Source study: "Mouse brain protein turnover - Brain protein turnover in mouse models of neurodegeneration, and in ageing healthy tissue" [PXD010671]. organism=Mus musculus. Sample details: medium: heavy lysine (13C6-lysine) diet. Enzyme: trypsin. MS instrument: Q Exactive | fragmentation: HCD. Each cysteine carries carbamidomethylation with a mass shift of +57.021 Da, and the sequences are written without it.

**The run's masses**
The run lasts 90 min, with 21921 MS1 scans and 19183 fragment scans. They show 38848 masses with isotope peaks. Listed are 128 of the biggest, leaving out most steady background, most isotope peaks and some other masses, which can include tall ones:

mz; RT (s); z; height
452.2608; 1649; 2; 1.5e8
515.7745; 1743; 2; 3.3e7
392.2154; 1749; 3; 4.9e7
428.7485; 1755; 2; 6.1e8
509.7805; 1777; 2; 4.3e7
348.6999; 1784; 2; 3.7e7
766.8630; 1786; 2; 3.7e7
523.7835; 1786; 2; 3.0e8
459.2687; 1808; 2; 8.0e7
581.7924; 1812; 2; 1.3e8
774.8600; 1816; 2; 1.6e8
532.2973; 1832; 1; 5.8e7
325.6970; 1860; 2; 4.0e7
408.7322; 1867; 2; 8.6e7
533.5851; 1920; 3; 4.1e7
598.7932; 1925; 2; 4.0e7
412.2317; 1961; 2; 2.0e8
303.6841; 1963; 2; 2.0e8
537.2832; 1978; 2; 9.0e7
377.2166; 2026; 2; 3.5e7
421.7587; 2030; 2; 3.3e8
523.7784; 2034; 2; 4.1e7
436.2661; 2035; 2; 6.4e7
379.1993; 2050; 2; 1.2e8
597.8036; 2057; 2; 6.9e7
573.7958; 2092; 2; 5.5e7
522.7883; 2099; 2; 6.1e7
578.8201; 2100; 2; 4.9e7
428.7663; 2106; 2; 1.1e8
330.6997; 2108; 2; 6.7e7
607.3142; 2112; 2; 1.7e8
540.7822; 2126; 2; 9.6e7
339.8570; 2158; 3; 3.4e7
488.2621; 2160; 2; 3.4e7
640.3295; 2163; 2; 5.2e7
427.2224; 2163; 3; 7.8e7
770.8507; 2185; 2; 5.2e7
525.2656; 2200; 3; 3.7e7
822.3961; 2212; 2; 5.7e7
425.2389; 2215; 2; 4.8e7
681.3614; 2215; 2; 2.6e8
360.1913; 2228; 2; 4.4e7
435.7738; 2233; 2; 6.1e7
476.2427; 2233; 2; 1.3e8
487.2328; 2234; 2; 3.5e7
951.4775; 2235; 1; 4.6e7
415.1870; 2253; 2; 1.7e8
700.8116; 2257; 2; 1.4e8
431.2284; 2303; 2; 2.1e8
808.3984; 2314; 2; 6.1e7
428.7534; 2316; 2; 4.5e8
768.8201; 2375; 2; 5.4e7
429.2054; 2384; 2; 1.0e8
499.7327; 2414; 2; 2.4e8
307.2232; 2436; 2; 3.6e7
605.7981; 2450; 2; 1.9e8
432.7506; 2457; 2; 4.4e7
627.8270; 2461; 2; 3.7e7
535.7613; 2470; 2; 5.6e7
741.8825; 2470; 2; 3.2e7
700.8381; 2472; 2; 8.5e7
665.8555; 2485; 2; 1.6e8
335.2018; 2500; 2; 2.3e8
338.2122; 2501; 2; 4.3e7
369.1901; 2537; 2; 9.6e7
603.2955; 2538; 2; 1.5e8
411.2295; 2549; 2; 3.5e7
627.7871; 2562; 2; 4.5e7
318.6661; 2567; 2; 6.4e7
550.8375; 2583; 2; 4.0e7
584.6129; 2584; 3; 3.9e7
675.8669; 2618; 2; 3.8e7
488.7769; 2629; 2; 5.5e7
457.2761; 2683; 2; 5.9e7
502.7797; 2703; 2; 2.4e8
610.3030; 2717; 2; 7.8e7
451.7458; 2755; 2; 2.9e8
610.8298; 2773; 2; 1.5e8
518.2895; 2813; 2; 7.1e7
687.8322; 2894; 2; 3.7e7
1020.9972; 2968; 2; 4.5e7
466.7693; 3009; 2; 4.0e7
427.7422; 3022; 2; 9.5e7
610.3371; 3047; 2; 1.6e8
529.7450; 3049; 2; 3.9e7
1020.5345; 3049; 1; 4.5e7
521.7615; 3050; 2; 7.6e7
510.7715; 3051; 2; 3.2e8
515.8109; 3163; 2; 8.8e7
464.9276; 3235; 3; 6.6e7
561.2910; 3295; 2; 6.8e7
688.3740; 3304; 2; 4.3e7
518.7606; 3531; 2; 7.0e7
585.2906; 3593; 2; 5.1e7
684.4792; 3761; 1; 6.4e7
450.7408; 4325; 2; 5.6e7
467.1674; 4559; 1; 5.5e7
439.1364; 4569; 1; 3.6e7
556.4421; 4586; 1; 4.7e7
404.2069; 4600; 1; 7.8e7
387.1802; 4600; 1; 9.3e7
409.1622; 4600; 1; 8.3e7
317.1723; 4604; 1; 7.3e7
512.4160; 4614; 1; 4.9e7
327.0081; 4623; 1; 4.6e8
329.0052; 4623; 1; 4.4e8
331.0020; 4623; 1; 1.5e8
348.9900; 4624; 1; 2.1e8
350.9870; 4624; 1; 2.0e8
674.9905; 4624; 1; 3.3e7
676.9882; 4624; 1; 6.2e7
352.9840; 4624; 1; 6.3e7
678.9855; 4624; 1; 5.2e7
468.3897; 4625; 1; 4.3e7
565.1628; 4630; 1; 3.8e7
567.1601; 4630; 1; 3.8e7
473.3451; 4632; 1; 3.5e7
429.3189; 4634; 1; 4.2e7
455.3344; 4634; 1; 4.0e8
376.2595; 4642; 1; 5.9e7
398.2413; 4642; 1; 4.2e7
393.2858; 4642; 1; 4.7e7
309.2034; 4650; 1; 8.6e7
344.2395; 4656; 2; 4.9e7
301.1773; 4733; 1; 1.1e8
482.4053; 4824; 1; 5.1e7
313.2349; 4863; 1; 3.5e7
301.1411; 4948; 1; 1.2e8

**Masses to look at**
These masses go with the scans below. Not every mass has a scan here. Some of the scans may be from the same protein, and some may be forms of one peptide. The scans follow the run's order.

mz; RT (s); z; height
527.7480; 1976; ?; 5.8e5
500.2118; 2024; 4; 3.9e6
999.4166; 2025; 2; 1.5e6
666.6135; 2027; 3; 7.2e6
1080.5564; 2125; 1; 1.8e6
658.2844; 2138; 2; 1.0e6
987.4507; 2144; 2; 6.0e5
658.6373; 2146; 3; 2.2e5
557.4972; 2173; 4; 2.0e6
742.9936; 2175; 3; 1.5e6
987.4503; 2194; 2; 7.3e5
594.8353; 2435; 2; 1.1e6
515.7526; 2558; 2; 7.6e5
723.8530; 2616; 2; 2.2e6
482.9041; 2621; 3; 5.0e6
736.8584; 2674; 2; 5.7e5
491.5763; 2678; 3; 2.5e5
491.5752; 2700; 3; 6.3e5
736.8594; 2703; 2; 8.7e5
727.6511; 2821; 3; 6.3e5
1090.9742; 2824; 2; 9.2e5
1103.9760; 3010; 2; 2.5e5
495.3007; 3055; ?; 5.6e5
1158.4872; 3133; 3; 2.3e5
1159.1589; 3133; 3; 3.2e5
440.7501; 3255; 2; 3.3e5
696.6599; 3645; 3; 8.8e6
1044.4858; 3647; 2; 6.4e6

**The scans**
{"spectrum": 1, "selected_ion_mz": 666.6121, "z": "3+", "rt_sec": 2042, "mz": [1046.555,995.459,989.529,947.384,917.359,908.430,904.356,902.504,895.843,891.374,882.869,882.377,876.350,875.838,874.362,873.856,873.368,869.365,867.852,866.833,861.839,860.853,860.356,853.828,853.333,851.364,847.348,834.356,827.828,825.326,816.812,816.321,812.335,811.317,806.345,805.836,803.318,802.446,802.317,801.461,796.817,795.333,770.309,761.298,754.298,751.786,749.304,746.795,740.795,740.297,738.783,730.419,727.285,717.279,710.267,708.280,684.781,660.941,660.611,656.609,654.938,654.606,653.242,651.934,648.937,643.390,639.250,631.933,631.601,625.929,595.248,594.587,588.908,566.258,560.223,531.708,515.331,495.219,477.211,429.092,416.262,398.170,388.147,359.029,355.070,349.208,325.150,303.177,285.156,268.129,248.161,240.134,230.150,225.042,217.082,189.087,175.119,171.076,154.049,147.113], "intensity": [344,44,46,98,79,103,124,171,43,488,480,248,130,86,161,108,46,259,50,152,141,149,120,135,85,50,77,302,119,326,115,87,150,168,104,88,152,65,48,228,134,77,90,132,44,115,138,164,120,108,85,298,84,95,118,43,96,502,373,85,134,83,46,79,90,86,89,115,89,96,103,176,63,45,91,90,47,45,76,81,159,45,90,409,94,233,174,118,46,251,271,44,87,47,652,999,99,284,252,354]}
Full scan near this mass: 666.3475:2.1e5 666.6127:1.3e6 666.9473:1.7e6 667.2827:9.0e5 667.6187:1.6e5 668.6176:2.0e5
Fragment assignments:
147.113 → y1 +K
248.161 → y2 +T
349.208 → y3 +T
908.430 → y9
995.459 → y10 +S
749.304 → y14^2
834.356 → y16^2 +GL
891.374 → y17^2 +N
594.587 → y17^3
217.082 → b2 +SE
388.147 → b4 +NG
230.150 → y2-H2O
740.297 → y14-H2O^2
740.795 → y14-NH3^2
882.377 → y17-H2O^2
882.869 → y17-NH3^2
947.384 → y18-NH3^2
189.087 → a2
660.611 → precursor-H2O^3
660.941 → precursor-NH3^3
285.156 → NGL internal
Candidate peptides:
1. SENGLEFTSSGSANTETTK, carrying a calcium ion in place of two protons (+37.947 Da) at an undetermined site: 90%

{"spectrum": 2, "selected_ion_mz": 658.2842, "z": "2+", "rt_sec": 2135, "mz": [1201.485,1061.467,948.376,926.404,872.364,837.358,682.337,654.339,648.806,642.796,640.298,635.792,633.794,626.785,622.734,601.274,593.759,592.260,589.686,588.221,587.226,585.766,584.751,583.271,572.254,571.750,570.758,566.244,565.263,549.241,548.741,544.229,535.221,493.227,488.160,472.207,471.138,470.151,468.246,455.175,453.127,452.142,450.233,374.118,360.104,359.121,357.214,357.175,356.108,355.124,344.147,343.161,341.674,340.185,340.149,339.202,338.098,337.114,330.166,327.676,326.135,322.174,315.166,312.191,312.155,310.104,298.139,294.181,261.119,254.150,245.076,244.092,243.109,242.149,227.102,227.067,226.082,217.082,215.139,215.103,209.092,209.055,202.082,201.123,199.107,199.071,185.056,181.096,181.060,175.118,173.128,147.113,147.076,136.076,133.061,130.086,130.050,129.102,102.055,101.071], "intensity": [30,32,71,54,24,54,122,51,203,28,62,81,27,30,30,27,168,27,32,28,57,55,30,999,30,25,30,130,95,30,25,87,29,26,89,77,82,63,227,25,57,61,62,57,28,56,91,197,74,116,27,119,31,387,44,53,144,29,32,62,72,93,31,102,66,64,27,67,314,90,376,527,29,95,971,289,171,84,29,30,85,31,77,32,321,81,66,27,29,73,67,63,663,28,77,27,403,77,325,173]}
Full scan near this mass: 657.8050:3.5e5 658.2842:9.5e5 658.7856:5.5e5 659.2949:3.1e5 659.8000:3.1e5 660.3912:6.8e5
Fragment assignments:
147.076 → y1 +Q
261.119 → y2 +N
227.102 → b2 +[Delta:H(2)C(2)]-EA
340.185 → b3 +L
468.246 → b4 +Q
583.271 → b5 +D
682.337 → b6 +V
926.404 → b8 +ED
130.050 → y1-NH3
243.109 → y2-H2O
244.092 → y2-NH3
488.160 → y4-NH3
209.092 → b2-H2O
322.174 → b3-H2O
450.233 → b4-H2O
565.263 → b5-H2O
566.244 → b5-NH3
199.107 → a2
312.191 → a3
215.103 → DV internal
217.082 → ED-CO internal
227.067 → ED-H2O internal
242.149 → LQ internal
245.076 → ED internal
326.135 → DVE-H2O internal
343.161 → QDV internal
344.147 → DVE internal
356.108 → EDE-H2O internal
357.175 → LQD internal
359.121 → DEN internal
374.118 → EDE internal
101.071 → imm. Q
102.055 → imm. E
Candidate peptides:
1. [Delta:H(2)C(2)]-EALQDVEDENQ: 90%

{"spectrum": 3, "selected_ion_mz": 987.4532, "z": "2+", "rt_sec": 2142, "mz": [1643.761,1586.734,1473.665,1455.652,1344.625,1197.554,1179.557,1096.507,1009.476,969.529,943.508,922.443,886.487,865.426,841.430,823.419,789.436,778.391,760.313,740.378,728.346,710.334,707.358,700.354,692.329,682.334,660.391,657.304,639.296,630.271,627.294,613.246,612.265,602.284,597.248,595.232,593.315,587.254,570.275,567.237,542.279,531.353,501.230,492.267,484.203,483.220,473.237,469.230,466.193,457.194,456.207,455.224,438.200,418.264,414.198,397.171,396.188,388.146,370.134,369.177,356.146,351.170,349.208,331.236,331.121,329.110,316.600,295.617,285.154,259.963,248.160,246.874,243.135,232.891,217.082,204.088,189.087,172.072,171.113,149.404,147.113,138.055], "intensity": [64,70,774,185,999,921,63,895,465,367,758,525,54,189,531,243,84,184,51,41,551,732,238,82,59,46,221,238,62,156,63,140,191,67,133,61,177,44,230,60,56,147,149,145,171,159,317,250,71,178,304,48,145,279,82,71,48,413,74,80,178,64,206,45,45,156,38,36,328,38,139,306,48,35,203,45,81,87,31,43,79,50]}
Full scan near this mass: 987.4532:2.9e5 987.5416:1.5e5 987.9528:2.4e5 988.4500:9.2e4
Compared with scan 1, the neutral mass is about 23.92 Da lighter. Shared peaks include that scan's b2, b4, y1, y2 and y3.
Fragment assignments:
147.113 → y1 +K
248.160 → y2 +T
349.208 → y3 +T
492.267 → y4 +E[Methyl]
593.315 → y5 +T
707.358 → y6 +N
778.391 → y7 +A
865.426 → y8 +S
922.443 → y9 +G
1009.476 → y10 +S
1096.507 → y11 +S
1197.554 → y12 +T
1344.625 → y13 +F
1473.665 → y14 +E
1586.734 → y15 +L
1643.761 → y16 +G
217.082 → b2 +SE
331.121 → b3 +N
388.146 → b4 +G
501.230 → b5 +L
630.271 → b6 +E
1179.557 → y12-H2O
1455.652 → y14-H2O
370.134 → b4-H2O
483.220 → b5-H2O
484.203 → b5-NH3
612.265 → b6-H2O
613.246 → b6-NH3
760.313 → b7-NH3
189.087 → a2
473.237 → a5
171.113 → GL internal
172.072 → NG internal
243.135 → LE internal
285.154 → NGL internal
414.198 → ENGL internal
Candidate peptides:
1. SENGLEFTSSGSANTE[Methyl]TTK: 90%

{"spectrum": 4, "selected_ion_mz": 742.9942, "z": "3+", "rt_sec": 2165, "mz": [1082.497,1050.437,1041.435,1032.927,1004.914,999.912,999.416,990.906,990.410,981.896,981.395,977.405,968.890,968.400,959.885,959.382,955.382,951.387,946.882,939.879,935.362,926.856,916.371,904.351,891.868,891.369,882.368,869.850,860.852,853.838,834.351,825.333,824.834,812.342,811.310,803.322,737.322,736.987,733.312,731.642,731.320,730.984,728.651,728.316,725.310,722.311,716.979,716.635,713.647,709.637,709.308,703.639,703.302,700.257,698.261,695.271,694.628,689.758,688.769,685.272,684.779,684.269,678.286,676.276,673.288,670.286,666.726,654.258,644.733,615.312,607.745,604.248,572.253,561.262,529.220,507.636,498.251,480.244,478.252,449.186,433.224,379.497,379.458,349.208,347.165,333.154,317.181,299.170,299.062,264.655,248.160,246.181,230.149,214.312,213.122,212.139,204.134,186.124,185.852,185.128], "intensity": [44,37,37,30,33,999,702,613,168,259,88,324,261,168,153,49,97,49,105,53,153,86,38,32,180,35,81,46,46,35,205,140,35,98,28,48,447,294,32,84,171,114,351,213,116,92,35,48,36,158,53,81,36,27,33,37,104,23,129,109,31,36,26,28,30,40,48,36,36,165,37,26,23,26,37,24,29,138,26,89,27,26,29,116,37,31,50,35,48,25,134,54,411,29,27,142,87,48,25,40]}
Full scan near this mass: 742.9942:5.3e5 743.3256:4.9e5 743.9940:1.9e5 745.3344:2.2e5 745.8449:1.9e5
Compared with scan 1, this peptide measures about 229.15 Da heavier. Recurring here: that scan's y2, y3, y16^2 and y17^2.
Fragment assignments:
248.160 → y2 +TK
349.208 → y3 +T
478.252 → y4 +E
1082.497 → y11
834.351 → y16^2
891.369 → y17^2 +N
999.416 → y19^2 +SE
709.308 → y20^3 +K
230.149 → b2 +TK
317.181 → b3 +S
449.186 → b8^2
824.834 → b16^2
939.879 → b18^2 +TE
990.410 → b19^2 +T
882.368 → y17-H2O^2
946.882 → y18-H2O^2
990.906 → y19-NH3^2
212.139 → b2-H2O
213.122 → b2-NH3
299.170 → b3-H2O
607.745 → b11-H2O^2
981.395 → b19-H2O^2
981.896 → b19-NH3^2
736.987 → precursor-H2O^3
737.322 → precursor-NH3^3
999.912 → y19^2 M+1
Candidate peptides:
1. TKSENGLEFTSSGSANTETTK, carrying a calcium ion in place of two protons (+37.947 Da) at an undetermined site: 90%

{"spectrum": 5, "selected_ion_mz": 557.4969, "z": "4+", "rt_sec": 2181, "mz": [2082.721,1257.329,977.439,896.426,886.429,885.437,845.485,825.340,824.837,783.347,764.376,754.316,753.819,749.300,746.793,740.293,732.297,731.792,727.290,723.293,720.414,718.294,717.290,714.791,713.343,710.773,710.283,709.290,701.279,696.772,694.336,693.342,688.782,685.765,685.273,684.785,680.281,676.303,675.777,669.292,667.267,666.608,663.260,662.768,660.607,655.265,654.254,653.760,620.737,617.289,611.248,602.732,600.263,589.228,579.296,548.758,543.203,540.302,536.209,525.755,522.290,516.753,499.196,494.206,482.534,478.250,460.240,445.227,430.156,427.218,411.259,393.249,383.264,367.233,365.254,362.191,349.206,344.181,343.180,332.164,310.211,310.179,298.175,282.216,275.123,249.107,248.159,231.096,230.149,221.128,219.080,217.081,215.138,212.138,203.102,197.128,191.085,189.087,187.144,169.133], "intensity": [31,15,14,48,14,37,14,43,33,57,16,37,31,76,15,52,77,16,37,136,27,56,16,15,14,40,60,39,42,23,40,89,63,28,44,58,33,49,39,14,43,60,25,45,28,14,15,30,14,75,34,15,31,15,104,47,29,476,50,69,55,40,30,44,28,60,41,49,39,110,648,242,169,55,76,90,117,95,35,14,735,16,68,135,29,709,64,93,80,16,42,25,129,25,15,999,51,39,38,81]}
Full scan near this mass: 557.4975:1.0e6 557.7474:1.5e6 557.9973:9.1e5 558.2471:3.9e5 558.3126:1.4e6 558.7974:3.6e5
The same neutral mass and time as scan 4, whose b2, b16^2, y2, y3 and y4 are here too. So this is probably the same peptide, though this scan can't settle it alone.
Fragment assignments: no assignments
Candidate peptides: unidentified

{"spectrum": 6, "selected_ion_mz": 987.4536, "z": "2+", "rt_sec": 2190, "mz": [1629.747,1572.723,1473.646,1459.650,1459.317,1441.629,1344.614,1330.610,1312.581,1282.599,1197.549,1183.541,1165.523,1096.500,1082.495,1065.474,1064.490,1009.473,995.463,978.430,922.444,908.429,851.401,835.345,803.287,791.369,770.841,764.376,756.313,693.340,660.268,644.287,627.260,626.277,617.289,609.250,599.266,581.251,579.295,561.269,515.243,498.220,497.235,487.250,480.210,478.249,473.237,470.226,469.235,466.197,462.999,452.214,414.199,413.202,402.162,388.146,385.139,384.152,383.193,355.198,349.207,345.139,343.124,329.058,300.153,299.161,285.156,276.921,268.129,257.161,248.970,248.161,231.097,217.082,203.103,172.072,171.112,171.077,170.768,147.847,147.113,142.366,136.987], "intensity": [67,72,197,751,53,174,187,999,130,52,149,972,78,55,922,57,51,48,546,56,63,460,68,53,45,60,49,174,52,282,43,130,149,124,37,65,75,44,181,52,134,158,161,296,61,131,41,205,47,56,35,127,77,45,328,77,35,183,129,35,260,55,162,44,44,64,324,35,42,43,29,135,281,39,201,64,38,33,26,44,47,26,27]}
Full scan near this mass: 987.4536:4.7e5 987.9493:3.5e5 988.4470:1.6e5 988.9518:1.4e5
Same precursor as scan 3. A modification may sit on another residue here, which would move the fragments between the two sites. Recurring here: scan 3's y1, y2 and y3.
Fragment assignments:
147.113 → y1 +K
248.161 → y2 +T
349.207 → y3 +T
478.249 → y4 +E
579.295 → y5 +T
693.340 → y6 +N
764.376 → y7 +A
851.401 → y8 +S
908.429 → y9 +G
995.463 → y10 +S
1082.495 → y11 +S
1183.541 → y12 +T
1330.610 → y13 +F
1459.650 → y14 +E
1572.723 → y15 +L
1629.747 → y16 +G
231.097 → b2 +SE[Methyl]
345.139 → b3 +N
402.162 → b4 +G
515.243 → b5 +L
644.287 → b6 +E
1064.490 → y11-H2O
1065.474 → y11-NH3
1165.523 → y12-H2O
1441.629 → y14-H2O
384.152 → b4-H2O
385.139 → b4-NH3
497.235 → b5-H2O
498.220 → b5-NH3
626.277 → b6-H2O
627.260 → b6-NH3
203.103 → a2
487.250 → a5
171.112 → GL internal
172.072 → NG internal
285.156 → NGL internal
300.153 → GLE internal
414.199 → NGLE internal
Candidate peptides:
1. SE[Methyl]NGLEFTSSGSANTETTK: 85%

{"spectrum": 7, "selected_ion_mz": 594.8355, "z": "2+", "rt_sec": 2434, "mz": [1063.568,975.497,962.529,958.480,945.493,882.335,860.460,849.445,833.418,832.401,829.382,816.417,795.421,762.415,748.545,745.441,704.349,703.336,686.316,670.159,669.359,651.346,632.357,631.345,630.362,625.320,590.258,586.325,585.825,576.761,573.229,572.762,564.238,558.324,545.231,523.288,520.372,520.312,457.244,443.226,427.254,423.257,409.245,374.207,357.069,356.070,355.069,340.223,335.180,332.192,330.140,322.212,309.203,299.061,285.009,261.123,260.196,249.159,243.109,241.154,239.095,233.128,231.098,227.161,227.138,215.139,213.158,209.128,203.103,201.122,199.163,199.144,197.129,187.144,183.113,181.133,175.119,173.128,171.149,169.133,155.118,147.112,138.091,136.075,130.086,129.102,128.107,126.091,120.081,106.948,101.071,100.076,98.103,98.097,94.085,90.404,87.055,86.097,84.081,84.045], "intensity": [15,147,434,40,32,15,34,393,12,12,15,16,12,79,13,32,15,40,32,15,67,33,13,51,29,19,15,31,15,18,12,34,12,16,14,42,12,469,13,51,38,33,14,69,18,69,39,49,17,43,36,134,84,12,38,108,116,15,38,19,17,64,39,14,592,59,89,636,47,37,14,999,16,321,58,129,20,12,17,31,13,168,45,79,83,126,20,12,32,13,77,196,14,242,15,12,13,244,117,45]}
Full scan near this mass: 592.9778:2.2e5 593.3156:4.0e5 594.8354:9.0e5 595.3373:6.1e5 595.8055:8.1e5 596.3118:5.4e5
Fragment assignments:
147.112 → y1 +K
260.196 → y2 +I
423.257 → y3 +Y
520.312 → y4 +P
762.415 → y6 +NQ
849.445 → y7 +S
962.529 → y8 +L
1063.568 → y9 +T
126.091 → b1 +[Delta:H(2)C(2)]-V
227.138 → b2 +T
340.223 → b3 +L
427.254 → b4 +S
669.359 → b6 +NQ
129.102 → y1-H2O
130.086 → y1-NH3
631.345 → y5-NH3
209.128 → b2-H2O
322.212 → b3-H2O
409.245 → b4-H2O
523.288 → b5-H2O
651.346 → b6-H2O
98.097 → a1
199.144 → a2
585.825 → precursor-H2O^2
586.325 → precursor-NH3^2
173.128 → LS-CO internal
183.113 → LS-H2O internal
187.144 → TL-CO internal
197.129 → TL-H2O internal
201.122 → LS internal
215.139 → TL internal
233.128 → PY-CO internal
243.109 → NQ internal
261.123 → PY internal
330.140 → SNQ internal
374.207 → PYI internal
443.226 → LSNQ internal
84.045 → imm. Q-NH3
84.081 → imm. K-NH3
86.097 → imm. L/I
87.055 → imm. N
101.071 → imm. Q
136.075 → imm. Y
Candidate peptides:
1. [Delta:H(2)C(2)]-VTLSNQPYIK: 85%

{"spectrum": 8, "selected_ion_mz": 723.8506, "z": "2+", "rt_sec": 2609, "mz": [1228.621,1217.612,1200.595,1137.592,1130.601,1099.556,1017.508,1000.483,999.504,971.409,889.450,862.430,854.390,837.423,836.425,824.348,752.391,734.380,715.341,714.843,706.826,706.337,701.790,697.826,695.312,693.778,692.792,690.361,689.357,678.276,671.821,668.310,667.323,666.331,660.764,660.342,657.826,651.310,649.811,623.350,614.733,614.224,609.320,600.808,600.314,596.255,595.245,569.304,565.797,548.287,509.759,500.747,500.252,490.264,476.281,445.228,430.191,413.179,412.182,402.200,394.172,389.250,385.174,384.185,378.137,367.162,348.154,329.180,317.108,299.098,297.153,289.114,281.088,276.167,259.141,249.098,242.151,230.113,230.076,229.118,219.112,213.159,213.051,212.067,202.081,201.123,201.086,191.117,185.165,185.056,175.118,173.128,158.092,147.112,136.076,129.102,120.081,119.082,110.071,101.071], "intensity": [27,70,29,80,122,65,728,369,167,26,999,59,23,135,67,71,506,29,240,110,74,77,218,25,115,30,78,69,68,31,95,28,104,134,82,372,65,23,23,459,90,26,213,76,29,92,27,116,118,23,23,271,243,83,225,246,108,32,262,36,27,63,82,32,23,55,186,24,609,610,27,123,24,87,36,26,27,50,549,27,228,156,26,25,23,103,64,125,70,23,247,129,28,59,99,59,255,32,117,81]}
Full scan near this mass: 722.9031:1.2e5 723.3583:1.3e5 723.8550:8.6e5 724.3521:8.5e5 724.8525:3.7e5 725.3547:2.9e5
Fragment assignments:
175.118 → y1 +R
276.167 → y2 +T
389.250 → y3 +L
476.281 → y4 +S
623.350 → y5 +F
752.391 → y6 +E
889.450 → y7 +H
445.228 → y7^2
1017.508 → y8 +Q
1130.601 → y9 +I
565.797 → y9^2
1217.612 → y10 +S
609.320 → y10^2
666.331 → y11^2 +N
230.076 → b2 +DN
317.108 → b3 +S
430.191 → b4 +I
695.312 → b6 +QH
348.154 → b6^2
824.348 → b7 +E
971.409 → b8 +F
158.092 → y1-NH3
259.141 → y2-NH3
734.380 → y6-H2O
999.504 → y8-H2O
1000.483 → y8-NH3
500.252 → y8-H2O^2
500.747 → y8-NH3^2
1200.595 → y10-NH3
600.314 → y10-H2O^2
600.808 → y10-NH3^2
657.826 → y11-NH3^2
212.067 → b2-H2O
213.051 → b2-NH3
299.098 → b3-H2O
412.182 → b4-H2O
678.276 → b6-NH3
202.081 → a2
289.114 → a3
402.200 → a4
714.843 → precursor-H2O^2
715.341 → precursor-NH3^2
173.128 → SI-CO internal
201.123 → SI internal
242.151 → IQ internal
329.180 → SIQ internal
101.071 → imm. Q
110.071 → imm. H
120.081 → imm. F
Candidate peptides:
1. DNSIQHEFSLTR: 99%

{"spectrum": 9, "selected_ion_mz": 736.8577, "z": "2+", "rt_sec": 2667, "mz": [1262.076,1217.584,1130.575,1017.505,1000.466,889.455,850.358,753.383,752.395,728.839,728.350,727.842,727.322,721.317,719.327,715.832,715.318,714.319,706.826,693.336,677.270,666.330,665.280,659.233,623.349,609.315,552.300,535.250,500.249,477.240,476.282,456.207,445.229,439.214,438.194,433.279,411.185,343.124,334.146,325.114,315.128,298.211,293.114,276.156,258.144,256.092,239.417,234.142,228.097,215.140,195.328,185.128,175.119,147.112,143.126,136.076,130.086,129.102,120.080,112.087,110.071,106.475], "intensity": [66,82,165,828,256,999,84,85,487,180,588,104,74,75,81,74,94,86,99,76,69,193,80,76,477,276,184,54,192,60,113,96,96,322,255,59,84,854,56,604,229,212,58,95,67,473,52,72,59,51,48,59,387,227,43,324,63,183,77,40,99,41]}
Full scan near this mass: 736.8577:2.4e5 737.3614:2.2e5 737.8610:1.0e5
Against scan 8, this peptide measures about 26.01 Da heavier. The peaks in common include that scan's y4, y5, y6, y7, y7^2, y8, y10^2 and y11^2. Shifted by that mass: that scan's b2 to 256.092, b3 to 343.124, b4 to 456.207, b6 to 721.317, b7 to 850.358.
Fragment assignments:
175.119 → y1 +R
476.282 → y4 +SLT
623.349 → y5 +F
752.395 → y6 +E
889.455 → y7 +H
445.229 → y7^2
1017.505 → y8 +Q
609.315 → y10^2 +SI
666.330 → y11^2 +N
256.092 → b2 +[Delta:H(2)C(2)]-DN
343.124 → b3 +S
456.207 → b4 +I
721.317 → b6 +QH
850.358 → b7 +E
500.249 → y8-H2O^2
325.114 → b3-H2O
438.194 → b4-H2O
228.097 → a2
315.128 → a3
728.350 → precursor-NH3^2
215.140 → LT internal
110.071 → imm. H
112.087 → imm. R-NH3
120.080 → imm. F
Candidate peptides:
1. [Delta:H(2)C(2)]-DNSIQHEFSLTR: 90%

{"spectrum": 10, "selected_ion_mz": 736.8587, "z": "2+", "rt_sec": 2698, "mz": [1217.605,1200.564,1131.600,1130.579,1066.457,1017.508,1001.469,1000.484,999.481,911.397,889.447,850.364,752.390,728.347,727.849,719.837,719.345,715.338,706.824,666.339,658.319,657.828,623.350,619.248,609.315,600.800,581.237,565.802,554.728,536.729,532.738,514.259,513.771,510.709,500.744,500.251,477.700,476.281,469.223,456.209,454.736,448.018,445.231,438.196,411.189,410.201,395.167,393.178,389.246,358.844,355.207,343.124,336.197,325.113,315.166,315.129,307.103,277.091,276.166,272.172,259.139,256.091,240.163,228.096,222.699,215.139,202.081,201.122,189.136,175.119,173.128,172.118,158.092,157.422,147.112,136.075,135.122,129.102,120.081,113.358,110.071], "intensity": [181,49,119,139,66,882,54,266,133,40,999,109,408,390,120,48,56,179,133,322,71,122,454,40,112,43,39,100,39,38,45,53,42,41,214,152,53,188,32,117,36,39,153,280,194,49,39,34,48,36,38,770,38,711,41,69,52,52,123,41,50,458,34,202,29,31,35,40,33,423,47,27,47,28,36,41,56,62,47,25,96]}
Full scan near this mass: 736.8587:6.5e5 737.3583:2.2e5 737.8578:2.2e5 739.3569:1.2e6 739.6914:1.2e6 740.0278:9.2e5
The same precursor as scan 9. Shared peaks include that scan's y4, y5, y6, y7, y7^2, y8, y10^2 and y11^2.
Fragment assignments:
175.119 → y1 +R
276.166 → y2 +T
389.246 → y3 +L
476.281 → y4 +S
623.350 → y5 +F
752.390 → y6 +E
889.447 → y7 +H
445.231 → y7^2
1017.508 → y8 +Q
1130.579 → y9 +I
565.802 → y9^2
1217.605 → y10 +S
609.315 → y10^2
666.339 → y11^2 +N
256.091 → b2 +[Delta:H(2)C(2)]-DN
343.124 → b3 +S
456.209 → b4 +I
850.364 → b7 +QHE
158.092 → y1-NH3
259.139 → y2-NH3
999.481 → y8-H2O
1000.484 → y8-NH3
500.251 → y8-H2O^2
500.744 → y8-NH3^2
600.800 → y10-NH3^2
657.828 → y11-NH3^2
325.113 → b3-H2O
438.196 → b4-H2O
1066.457 → b9-H2O
228.096 → a2
315.129 → a3
727.849 → precursor-H2O^2
728.347 → precursor-NH3^2
173.128 → SI-CO internal
201.122 → SI internal
202.081 → NS internal
215.139 → LT internal
315.166 → NSI internal
395.167 → QHE internal
110.071 → imm. H
120.081 → imm. F
Candidate peptides:
1. [Delta:H(2)C(2)]-DNSIQHEFSLTR: 90%

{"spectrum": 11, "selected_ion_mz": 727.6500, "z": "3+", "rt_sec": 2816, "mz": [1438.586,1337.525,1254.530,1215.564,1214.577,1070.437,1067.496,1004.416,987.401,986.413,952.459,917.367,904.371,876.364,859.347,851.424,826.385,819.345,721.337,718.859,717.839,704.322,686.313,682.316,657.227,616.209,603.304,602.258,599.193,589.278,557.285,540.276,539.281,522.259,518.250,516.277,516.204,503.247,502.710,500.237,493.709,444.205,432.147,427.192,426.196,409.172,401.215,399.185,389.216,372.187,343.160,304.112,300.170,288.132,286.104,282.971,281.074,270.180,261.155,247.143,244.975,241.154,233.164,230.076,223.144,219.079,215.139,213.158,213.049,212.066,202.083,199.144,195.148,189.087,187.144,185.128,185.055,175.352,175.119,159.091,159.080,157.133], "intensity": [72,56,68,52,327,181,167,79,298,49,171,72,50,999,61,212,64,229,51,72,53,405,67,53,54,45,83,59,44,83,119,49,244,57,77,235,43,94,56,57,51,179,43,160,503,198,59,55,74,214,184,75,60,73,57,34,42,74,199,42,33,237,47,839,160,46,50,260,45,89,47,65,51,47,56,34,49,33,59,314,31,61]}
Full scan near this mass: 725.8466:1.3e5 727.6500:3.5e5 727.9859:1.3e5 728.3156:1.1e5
Fragment assignments:
261.155 → y2 +NK
389.216 → y3 +Q
518.250 → y4 +E
704.322 → y6 +GE
819.345 → y7 +D
876.364 → y8 +G
1004.416 → y9 +Q
502.710 → y9^2
1337.525 → y12 +SDM
1438.586 → y13 +T
230.076 → b2 +DN
343.160 → b3 +L
444.205 → b4 +T
557.285 → b5 +L
372.187 → y3-NH3
500.237 → y4-H2O
686.313 → y6-H2O
859.347 → y8-NH3
986.413 → y9-H2O
987.401 → y9-NH3
493.709 → y9-H2O^2
212.066 → b2-H2O
213.049 → b2-NH3
426.196 → b4-H2O
539.281 → b5-H2O
540.276 → b5-NH3
202.083 → a2
187.144 → LT-CO internal
189.087 → TS internal
215.139 → LT internal
286.104 → TSD-H2O internal
288.132 → WT internal
300.170 → LW internal
304.112 → TSD internal
401.215 → TLW internal
159.091 → imm. W
Candidate peptides:
1. DNLTLWTSDMQGDGEEQNK: 99%

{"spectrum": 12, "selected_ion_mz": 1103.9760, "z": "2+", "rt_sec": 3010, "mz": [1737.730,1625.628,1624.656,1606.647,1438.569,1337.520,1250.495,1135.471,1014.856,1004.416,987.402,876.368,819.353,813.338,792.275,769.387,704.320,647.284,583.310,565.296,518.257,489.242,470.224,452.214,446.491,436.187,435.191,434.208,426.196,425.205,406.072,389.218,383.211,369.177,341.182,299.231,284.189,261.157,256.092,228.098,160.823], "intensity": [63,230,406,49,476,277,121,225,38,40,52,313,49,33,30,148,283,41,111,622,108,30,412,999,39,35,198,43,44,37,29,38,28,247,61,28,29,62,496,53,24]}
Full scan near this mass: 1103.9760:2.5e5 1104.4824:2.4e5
Compared with scan 11, the neutral mass is about 26.01 Da heavier. The peaks in common include that scan's y3, y4, y6, y7, y8, y9, y12 and y13. Moved by the same mass: that scan's b2 to 256.092, b3 to 369.177, b4 to 470.224.
Fragment assignments:
261.157 → y2 +NK
389.218 → y3 +Q
518.257 → y4 +E
704.320 → y6 +GE
819.353 → y7 +D
876.368 → y8 +G
1004.416 → y9 +Q
1135.471 → y10 +M
1250.495 → y11 +D
1337.520 → y12 +S
1438.569 → y13 +T
1624.656 → y14 +W
1737.730 → y15 +L
256.092 → b2 +[Delta:H(2)C(2)]-DN
369.177 → b3 +L
470.224 → b4 +T
583.310 → b5 +L
769.387 → b6 +W
987.402 → y9-NH3
1606.647 → y14-H2O
452.214 → b4-H2O
565.296 → b5-H2O
228.098 → a2
341.182 → a3
Candidate peptides:
1. [Delta:H(2)C(2)]-DNLTLWTSDMQGDGEEQNK: 90%

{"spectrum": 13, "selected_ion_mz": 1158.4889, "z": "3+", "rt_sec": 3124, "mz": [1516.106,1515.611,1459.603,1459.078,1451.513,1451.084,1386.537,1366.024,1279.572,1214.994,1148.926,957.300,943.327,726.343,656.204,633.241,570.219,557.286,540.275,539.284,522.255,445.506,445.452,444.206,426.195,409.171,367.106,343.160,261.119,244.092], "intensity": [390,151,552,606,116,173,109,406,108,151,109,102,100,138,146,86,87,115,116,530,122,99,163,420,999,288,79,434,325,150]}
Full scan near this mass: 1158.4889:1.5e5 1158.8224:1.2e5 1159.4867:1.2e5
Fragment assignments:
261.119 → y2 +NQ
656.204 → y5 +E[Cation:Na]DE
1366.024 → y24^2
1459.078 → y25^2 +W
1515.611 → y26^2 +L
343.160 → b3 +DNL
444.206 → b4 +T
557.286 → b5 +L
244.092 → y2-NH3
426.195 → b4-H2O
539.284 → b5-H2O
540.275 → b5-NH3
726.343 → b6-NH3
1459.603 → b13-H2O
1516.106 → y26^2 M+1
Candidate peptides:
1. DNLTLWTSDMQGDGEEQNKEALQDVEDENQ with a sodium ion in place of a proton (+21.982 Da); the site is not settled: 40%

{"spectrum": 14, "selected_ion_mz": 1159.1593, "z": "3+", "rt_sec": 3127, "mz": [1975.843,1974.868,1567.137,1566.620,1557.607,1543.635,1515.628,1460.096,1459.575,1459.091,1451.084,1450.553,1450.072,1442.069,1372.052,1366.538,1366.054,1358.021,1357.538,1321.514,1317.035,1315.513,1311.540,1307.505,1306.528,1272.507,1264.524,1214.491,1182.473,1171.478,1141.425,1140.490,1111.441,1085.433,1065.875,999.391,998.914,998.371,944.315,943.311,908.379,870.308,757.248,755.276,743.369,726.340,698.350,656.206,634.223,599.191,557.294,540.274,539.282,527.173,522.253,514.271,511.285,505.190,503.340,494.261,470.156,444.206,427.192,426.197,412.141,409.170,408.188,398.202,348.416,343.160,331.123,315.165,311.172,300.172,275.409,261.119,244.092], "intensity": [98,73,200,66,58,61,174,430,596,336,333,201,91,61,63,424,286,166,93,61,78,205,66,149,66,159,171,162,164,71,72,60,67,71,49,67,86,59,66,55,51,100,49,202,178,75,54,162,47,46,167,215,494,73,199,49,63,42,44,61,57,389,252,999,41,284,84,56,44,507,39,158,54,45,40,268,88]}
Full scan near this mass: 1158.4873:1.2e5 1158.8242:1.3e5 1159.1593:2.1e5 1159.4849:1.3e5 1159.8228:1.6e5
Fragment assignments:
261.119 → y2 +NQ
505.190 → y4 +DE
634.223 → y5 +E
1974.868 → y17
1460.096 → y25^2
1567.137 → y27^2 +TL
343.160 → b3 +DNL
444.206 → b4 +T
557.294 → b5 +L
743.369 → b6 +W
1372.052 → b24^2
1543.635 → b27^2 +VED
244.092 → y2-NH3
1272.507 → y11-NH3
1307.505 → y23-H2O^2
1358.021 → y24-H2O^2
1451.084 → y25-H2O^2
426.197 → b4-H2O
539.282 → b5-H2O
540.274 → b5-NH3
726.340 → b6-NH3
1311.540 → b11-H2O
1085.433 → b19-NH3^2
315.165 → a3
300.172 → LW internal
Candidate peptides:
1. DNLTLWTSDMQGDGEEQNKEALQDVEDENQ + an aluminium ion in place of three protons (+23.958 Da) (site open): 40%

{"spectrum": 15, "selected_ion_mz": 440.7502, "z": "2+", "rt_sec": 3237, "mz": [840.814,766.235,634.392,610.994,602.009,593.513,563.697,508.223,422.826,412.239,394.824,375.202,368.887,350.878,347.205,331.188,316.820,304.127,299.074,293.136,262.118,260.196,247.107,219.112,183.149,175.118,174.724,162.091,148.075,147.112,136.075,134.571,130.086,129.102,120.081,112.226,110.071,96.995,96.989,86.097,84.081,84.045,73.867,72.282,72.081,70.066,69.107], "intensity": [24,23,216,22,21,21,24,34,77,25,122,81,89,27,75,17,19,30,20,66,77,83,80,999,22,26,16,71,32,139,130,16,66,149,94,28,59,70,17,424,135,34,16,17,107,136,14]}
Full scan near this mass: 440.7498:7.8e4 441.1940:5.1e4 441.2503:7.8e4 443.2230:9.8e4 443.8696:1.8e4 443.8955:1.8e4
Fragment assignments:
147.112 → y1 +K
260.196 → y2 +I
634.392 → y6
84.045 → b1 +[Delta:H(2)C(2)]-G
247.107 → b2 +Y
304.127 → b3 +G
508.223 → b5 +FG
129.102 → y1-H2O
130.086 → y1-NH3
219.112 → a2
262.118 → GFG internal
375.202 → GFGL internal
84.081 → imm. K-NH3
86.097 → imm. L/I
120.081 → imm. F
136.075 → imm. Y
Candidate peptides:
1. [Delta:H(2)C(2)]-GYGFGLIK: 60%
2. M[Oxidation]VNFLLK: 25%
More than one peptide fits the precursor and some of the fragments.

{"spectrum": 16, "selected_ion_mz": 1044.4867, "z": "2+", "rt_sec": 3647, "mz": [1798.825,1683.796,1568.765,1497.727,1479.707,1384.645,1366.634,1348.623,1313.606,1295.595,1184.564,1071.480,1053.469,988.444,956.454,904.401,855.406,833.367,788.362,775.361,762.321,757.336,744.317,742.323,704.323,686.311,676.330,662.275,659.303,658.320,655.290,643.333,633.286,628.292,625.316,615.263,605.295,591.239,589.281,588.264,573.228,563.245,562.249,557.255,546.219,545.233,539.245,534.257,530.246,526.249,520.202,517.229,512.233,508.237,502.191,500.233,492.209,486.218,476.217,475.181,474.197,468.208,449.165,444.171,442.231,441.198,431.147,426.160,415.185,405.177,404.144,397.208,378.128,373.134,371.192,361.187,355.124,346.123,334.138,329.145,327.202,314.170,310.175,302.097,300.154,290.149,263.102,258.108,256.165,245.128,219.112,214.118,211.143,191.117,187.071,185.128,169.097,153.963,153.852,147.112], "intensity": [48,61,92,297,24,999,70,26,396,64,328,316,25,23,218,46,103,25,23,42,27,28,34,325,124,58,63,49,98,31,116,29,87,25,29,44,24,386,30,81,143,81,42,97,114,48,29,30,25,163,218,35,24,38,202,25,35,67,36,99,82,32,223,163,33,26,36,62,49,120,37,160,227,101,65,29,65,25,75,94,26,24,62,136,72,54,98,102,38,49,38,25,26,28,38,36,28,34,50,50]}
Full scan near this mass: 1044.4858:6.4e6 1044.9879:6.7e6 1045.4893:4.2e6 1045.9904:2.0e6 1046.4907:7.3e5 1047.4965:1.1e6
Fragment assignments:
147.112 → y1 +K
310.175 → y2 +Y
397.208 → y3 +S
526.249 → y4 +E
655.290 → y5 +E
742.323 → y6 +S
855.406 → y7 +L
956.454 → y8 +T
1071.480 → y9 +D
1184.564 → y10 +L
1313.606 → y11 +E
1384.645 → y12 +A
1497.727 → y13 +I
1568.765 → y14 +A
1683.796 → y15 +D
1798.825 → y16 +D
290.149 → b3 +AAF
405.177 → b4 +D
520.202 → b5 +D
591.239 → b6 +A
704.323 → b7 +I
775.361 → b8 +A
904.401 → b9 +E
508.237 → y4-H2O
1053.469 → y9-H2O
1295.595 → y11-H2O
1366.634 → y12-H2O
1479.707 → y13-H2O
502.191 → b5-H2O
573.228 → b6-H2O
686.311 → b7-H2O
492.209 → a5
563.245 → a6
676.330 → a7
185.128 → AI internal
187.071 → DA internal
191.117 → AF-CO internal
219.112 → AF internal
256.165 → AIA internal
263.102 → FD internal
300.154 → DAI internal
302.097 → DDA internal
314.170 → IAE internal
334.138 → AFD internal
346.123 → SEE internal
371.192 → DAIA internal
378.128 → FDD internal
449.165 → AFDD internal
Candidate peptides:
1. AAFDDAIAELDTLSEESYK: 99%

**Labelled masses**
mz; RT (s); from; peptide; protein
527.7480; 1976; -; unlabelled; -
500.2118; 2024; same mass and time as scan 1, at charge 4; SENGLEFTSSGSANTETTK and a calcium ion in place of two protons (+37.947 Da), position not fixed by the fragments; Vdac1
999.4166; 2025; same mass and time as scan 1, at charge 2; SENGLEFTSSGSANTETTK + a calcium ion in place of two protons (+37.947 Da) (site open); Vdac1
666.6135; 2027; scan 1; SENGLEFTSSGSANTETTK + a calcium ion in place of two protons (+37.947 Da) (site open); Vdac1
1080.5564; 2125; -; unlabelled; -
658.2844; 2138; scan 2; [Delta:H(2)C(2)]-EALQDVEDENQ; Ywhae
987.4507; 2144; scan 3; SENGLEFTSSGSANTE[Methyl]TTK; Vdac1
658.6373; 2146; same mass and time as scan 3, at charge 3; SENGLEFTSSGSANTE[Methyl]TTK; Vdac1
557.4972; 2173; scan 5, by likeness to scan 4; TKSENGLEFTSSGSANTETTK and a calcium ion in place of two protons (+37.947 Da), position not fixed by the fragments; Vdac1
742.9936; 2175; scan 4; TKSENGLEFTSSGSANTETTK and a calcium ion in place of two protons (+37.947 Da), position not fixed by the fragments; Vdac1
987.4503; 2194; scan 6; SE[Methyl]NGLEFTSSGSANTETTK; Vdac1
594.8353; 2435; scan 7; [Delta:H(2)C(2)]-VTLSNQPYIK; Thy1
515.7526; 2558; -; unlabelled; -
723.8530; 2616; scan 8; DNSIQHEFSLTR; Thy1
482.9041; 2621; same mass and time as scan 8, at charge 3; DNSIQHEFSLTR; Thy1
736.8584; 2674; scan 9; [Delta:H(2)C(2)]-DNSIQHEFSLTR; Thy1
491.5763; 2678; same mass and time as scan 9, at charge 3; [Delta:H(2)C(2)]-DNSIQHEFSLTR; Thy1
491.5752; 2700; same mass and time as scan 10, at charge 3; [Delta:H(2)C(2)]-DNSIQHEFSLTR; Thy1
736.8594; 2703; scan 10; [Delta:H(2)C(2)]-DNSIQHEFSLTR; Thy1
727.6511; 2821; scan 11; DNLTLWTSDMQGDGEEQNK; Ywhae
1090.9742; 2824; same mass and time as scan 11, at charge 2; DNLTLWTSDMQGDGEEQNK; Ywhae
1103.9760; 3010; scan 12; [Delta:H(2)C(2)]-DNLTLWTSDMQGDGEEQNK; Ywhae
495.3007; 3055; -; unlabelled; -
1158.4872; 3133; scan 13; DNLTLWTSDMQGDGEEQNKEALQDVEDENQ with a sodium ion in place of a proton (+21.982 Da); the site is not settled (only a guess); Ywhae, if the peptide is right
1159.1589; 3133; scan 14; DNLTLWTSDMQGDGEEQNKEALQDVEDENQ plus an aluminium ion in place of three protons (+23.958 Da), site not determined (only a guess); Ywhae, if the peptide is right
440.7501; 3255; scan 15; [Delta:H(2)C(2)]-GYGFGLIK (uncertain); Vdac1, if the peptide is right
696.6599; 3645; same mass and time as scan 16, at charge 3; AAFDDAIAELDTLSEESYK; Ywhae
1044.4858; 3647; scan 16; AAFDDAIAELDTLSEESYK; Ywhae

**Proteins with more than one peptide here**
- Scans 1, 3, 4 and 6: 2 peptides of Non-selective voltage-gated ion channel VDAC1 (Vdac1, Q60932). These scans cover residues 46-66 of its 296 residues. Scan 15 may belong here too.
- Scans 2, 11, 12 and 16: 3 peptides of 14-3-3 protein epsilon (Ywhae, P62259). These scans cover residues 197-215 and 226-255 of its 255 residues. Scans 13 and 14 may belong here too.
- Scans 7, 8, 9 and 10: 2 peptides of Thy-1 membrane glycoprotein (Thy1, P01831). These scans cover residues 46-57 and 79-88 of its 162 residues.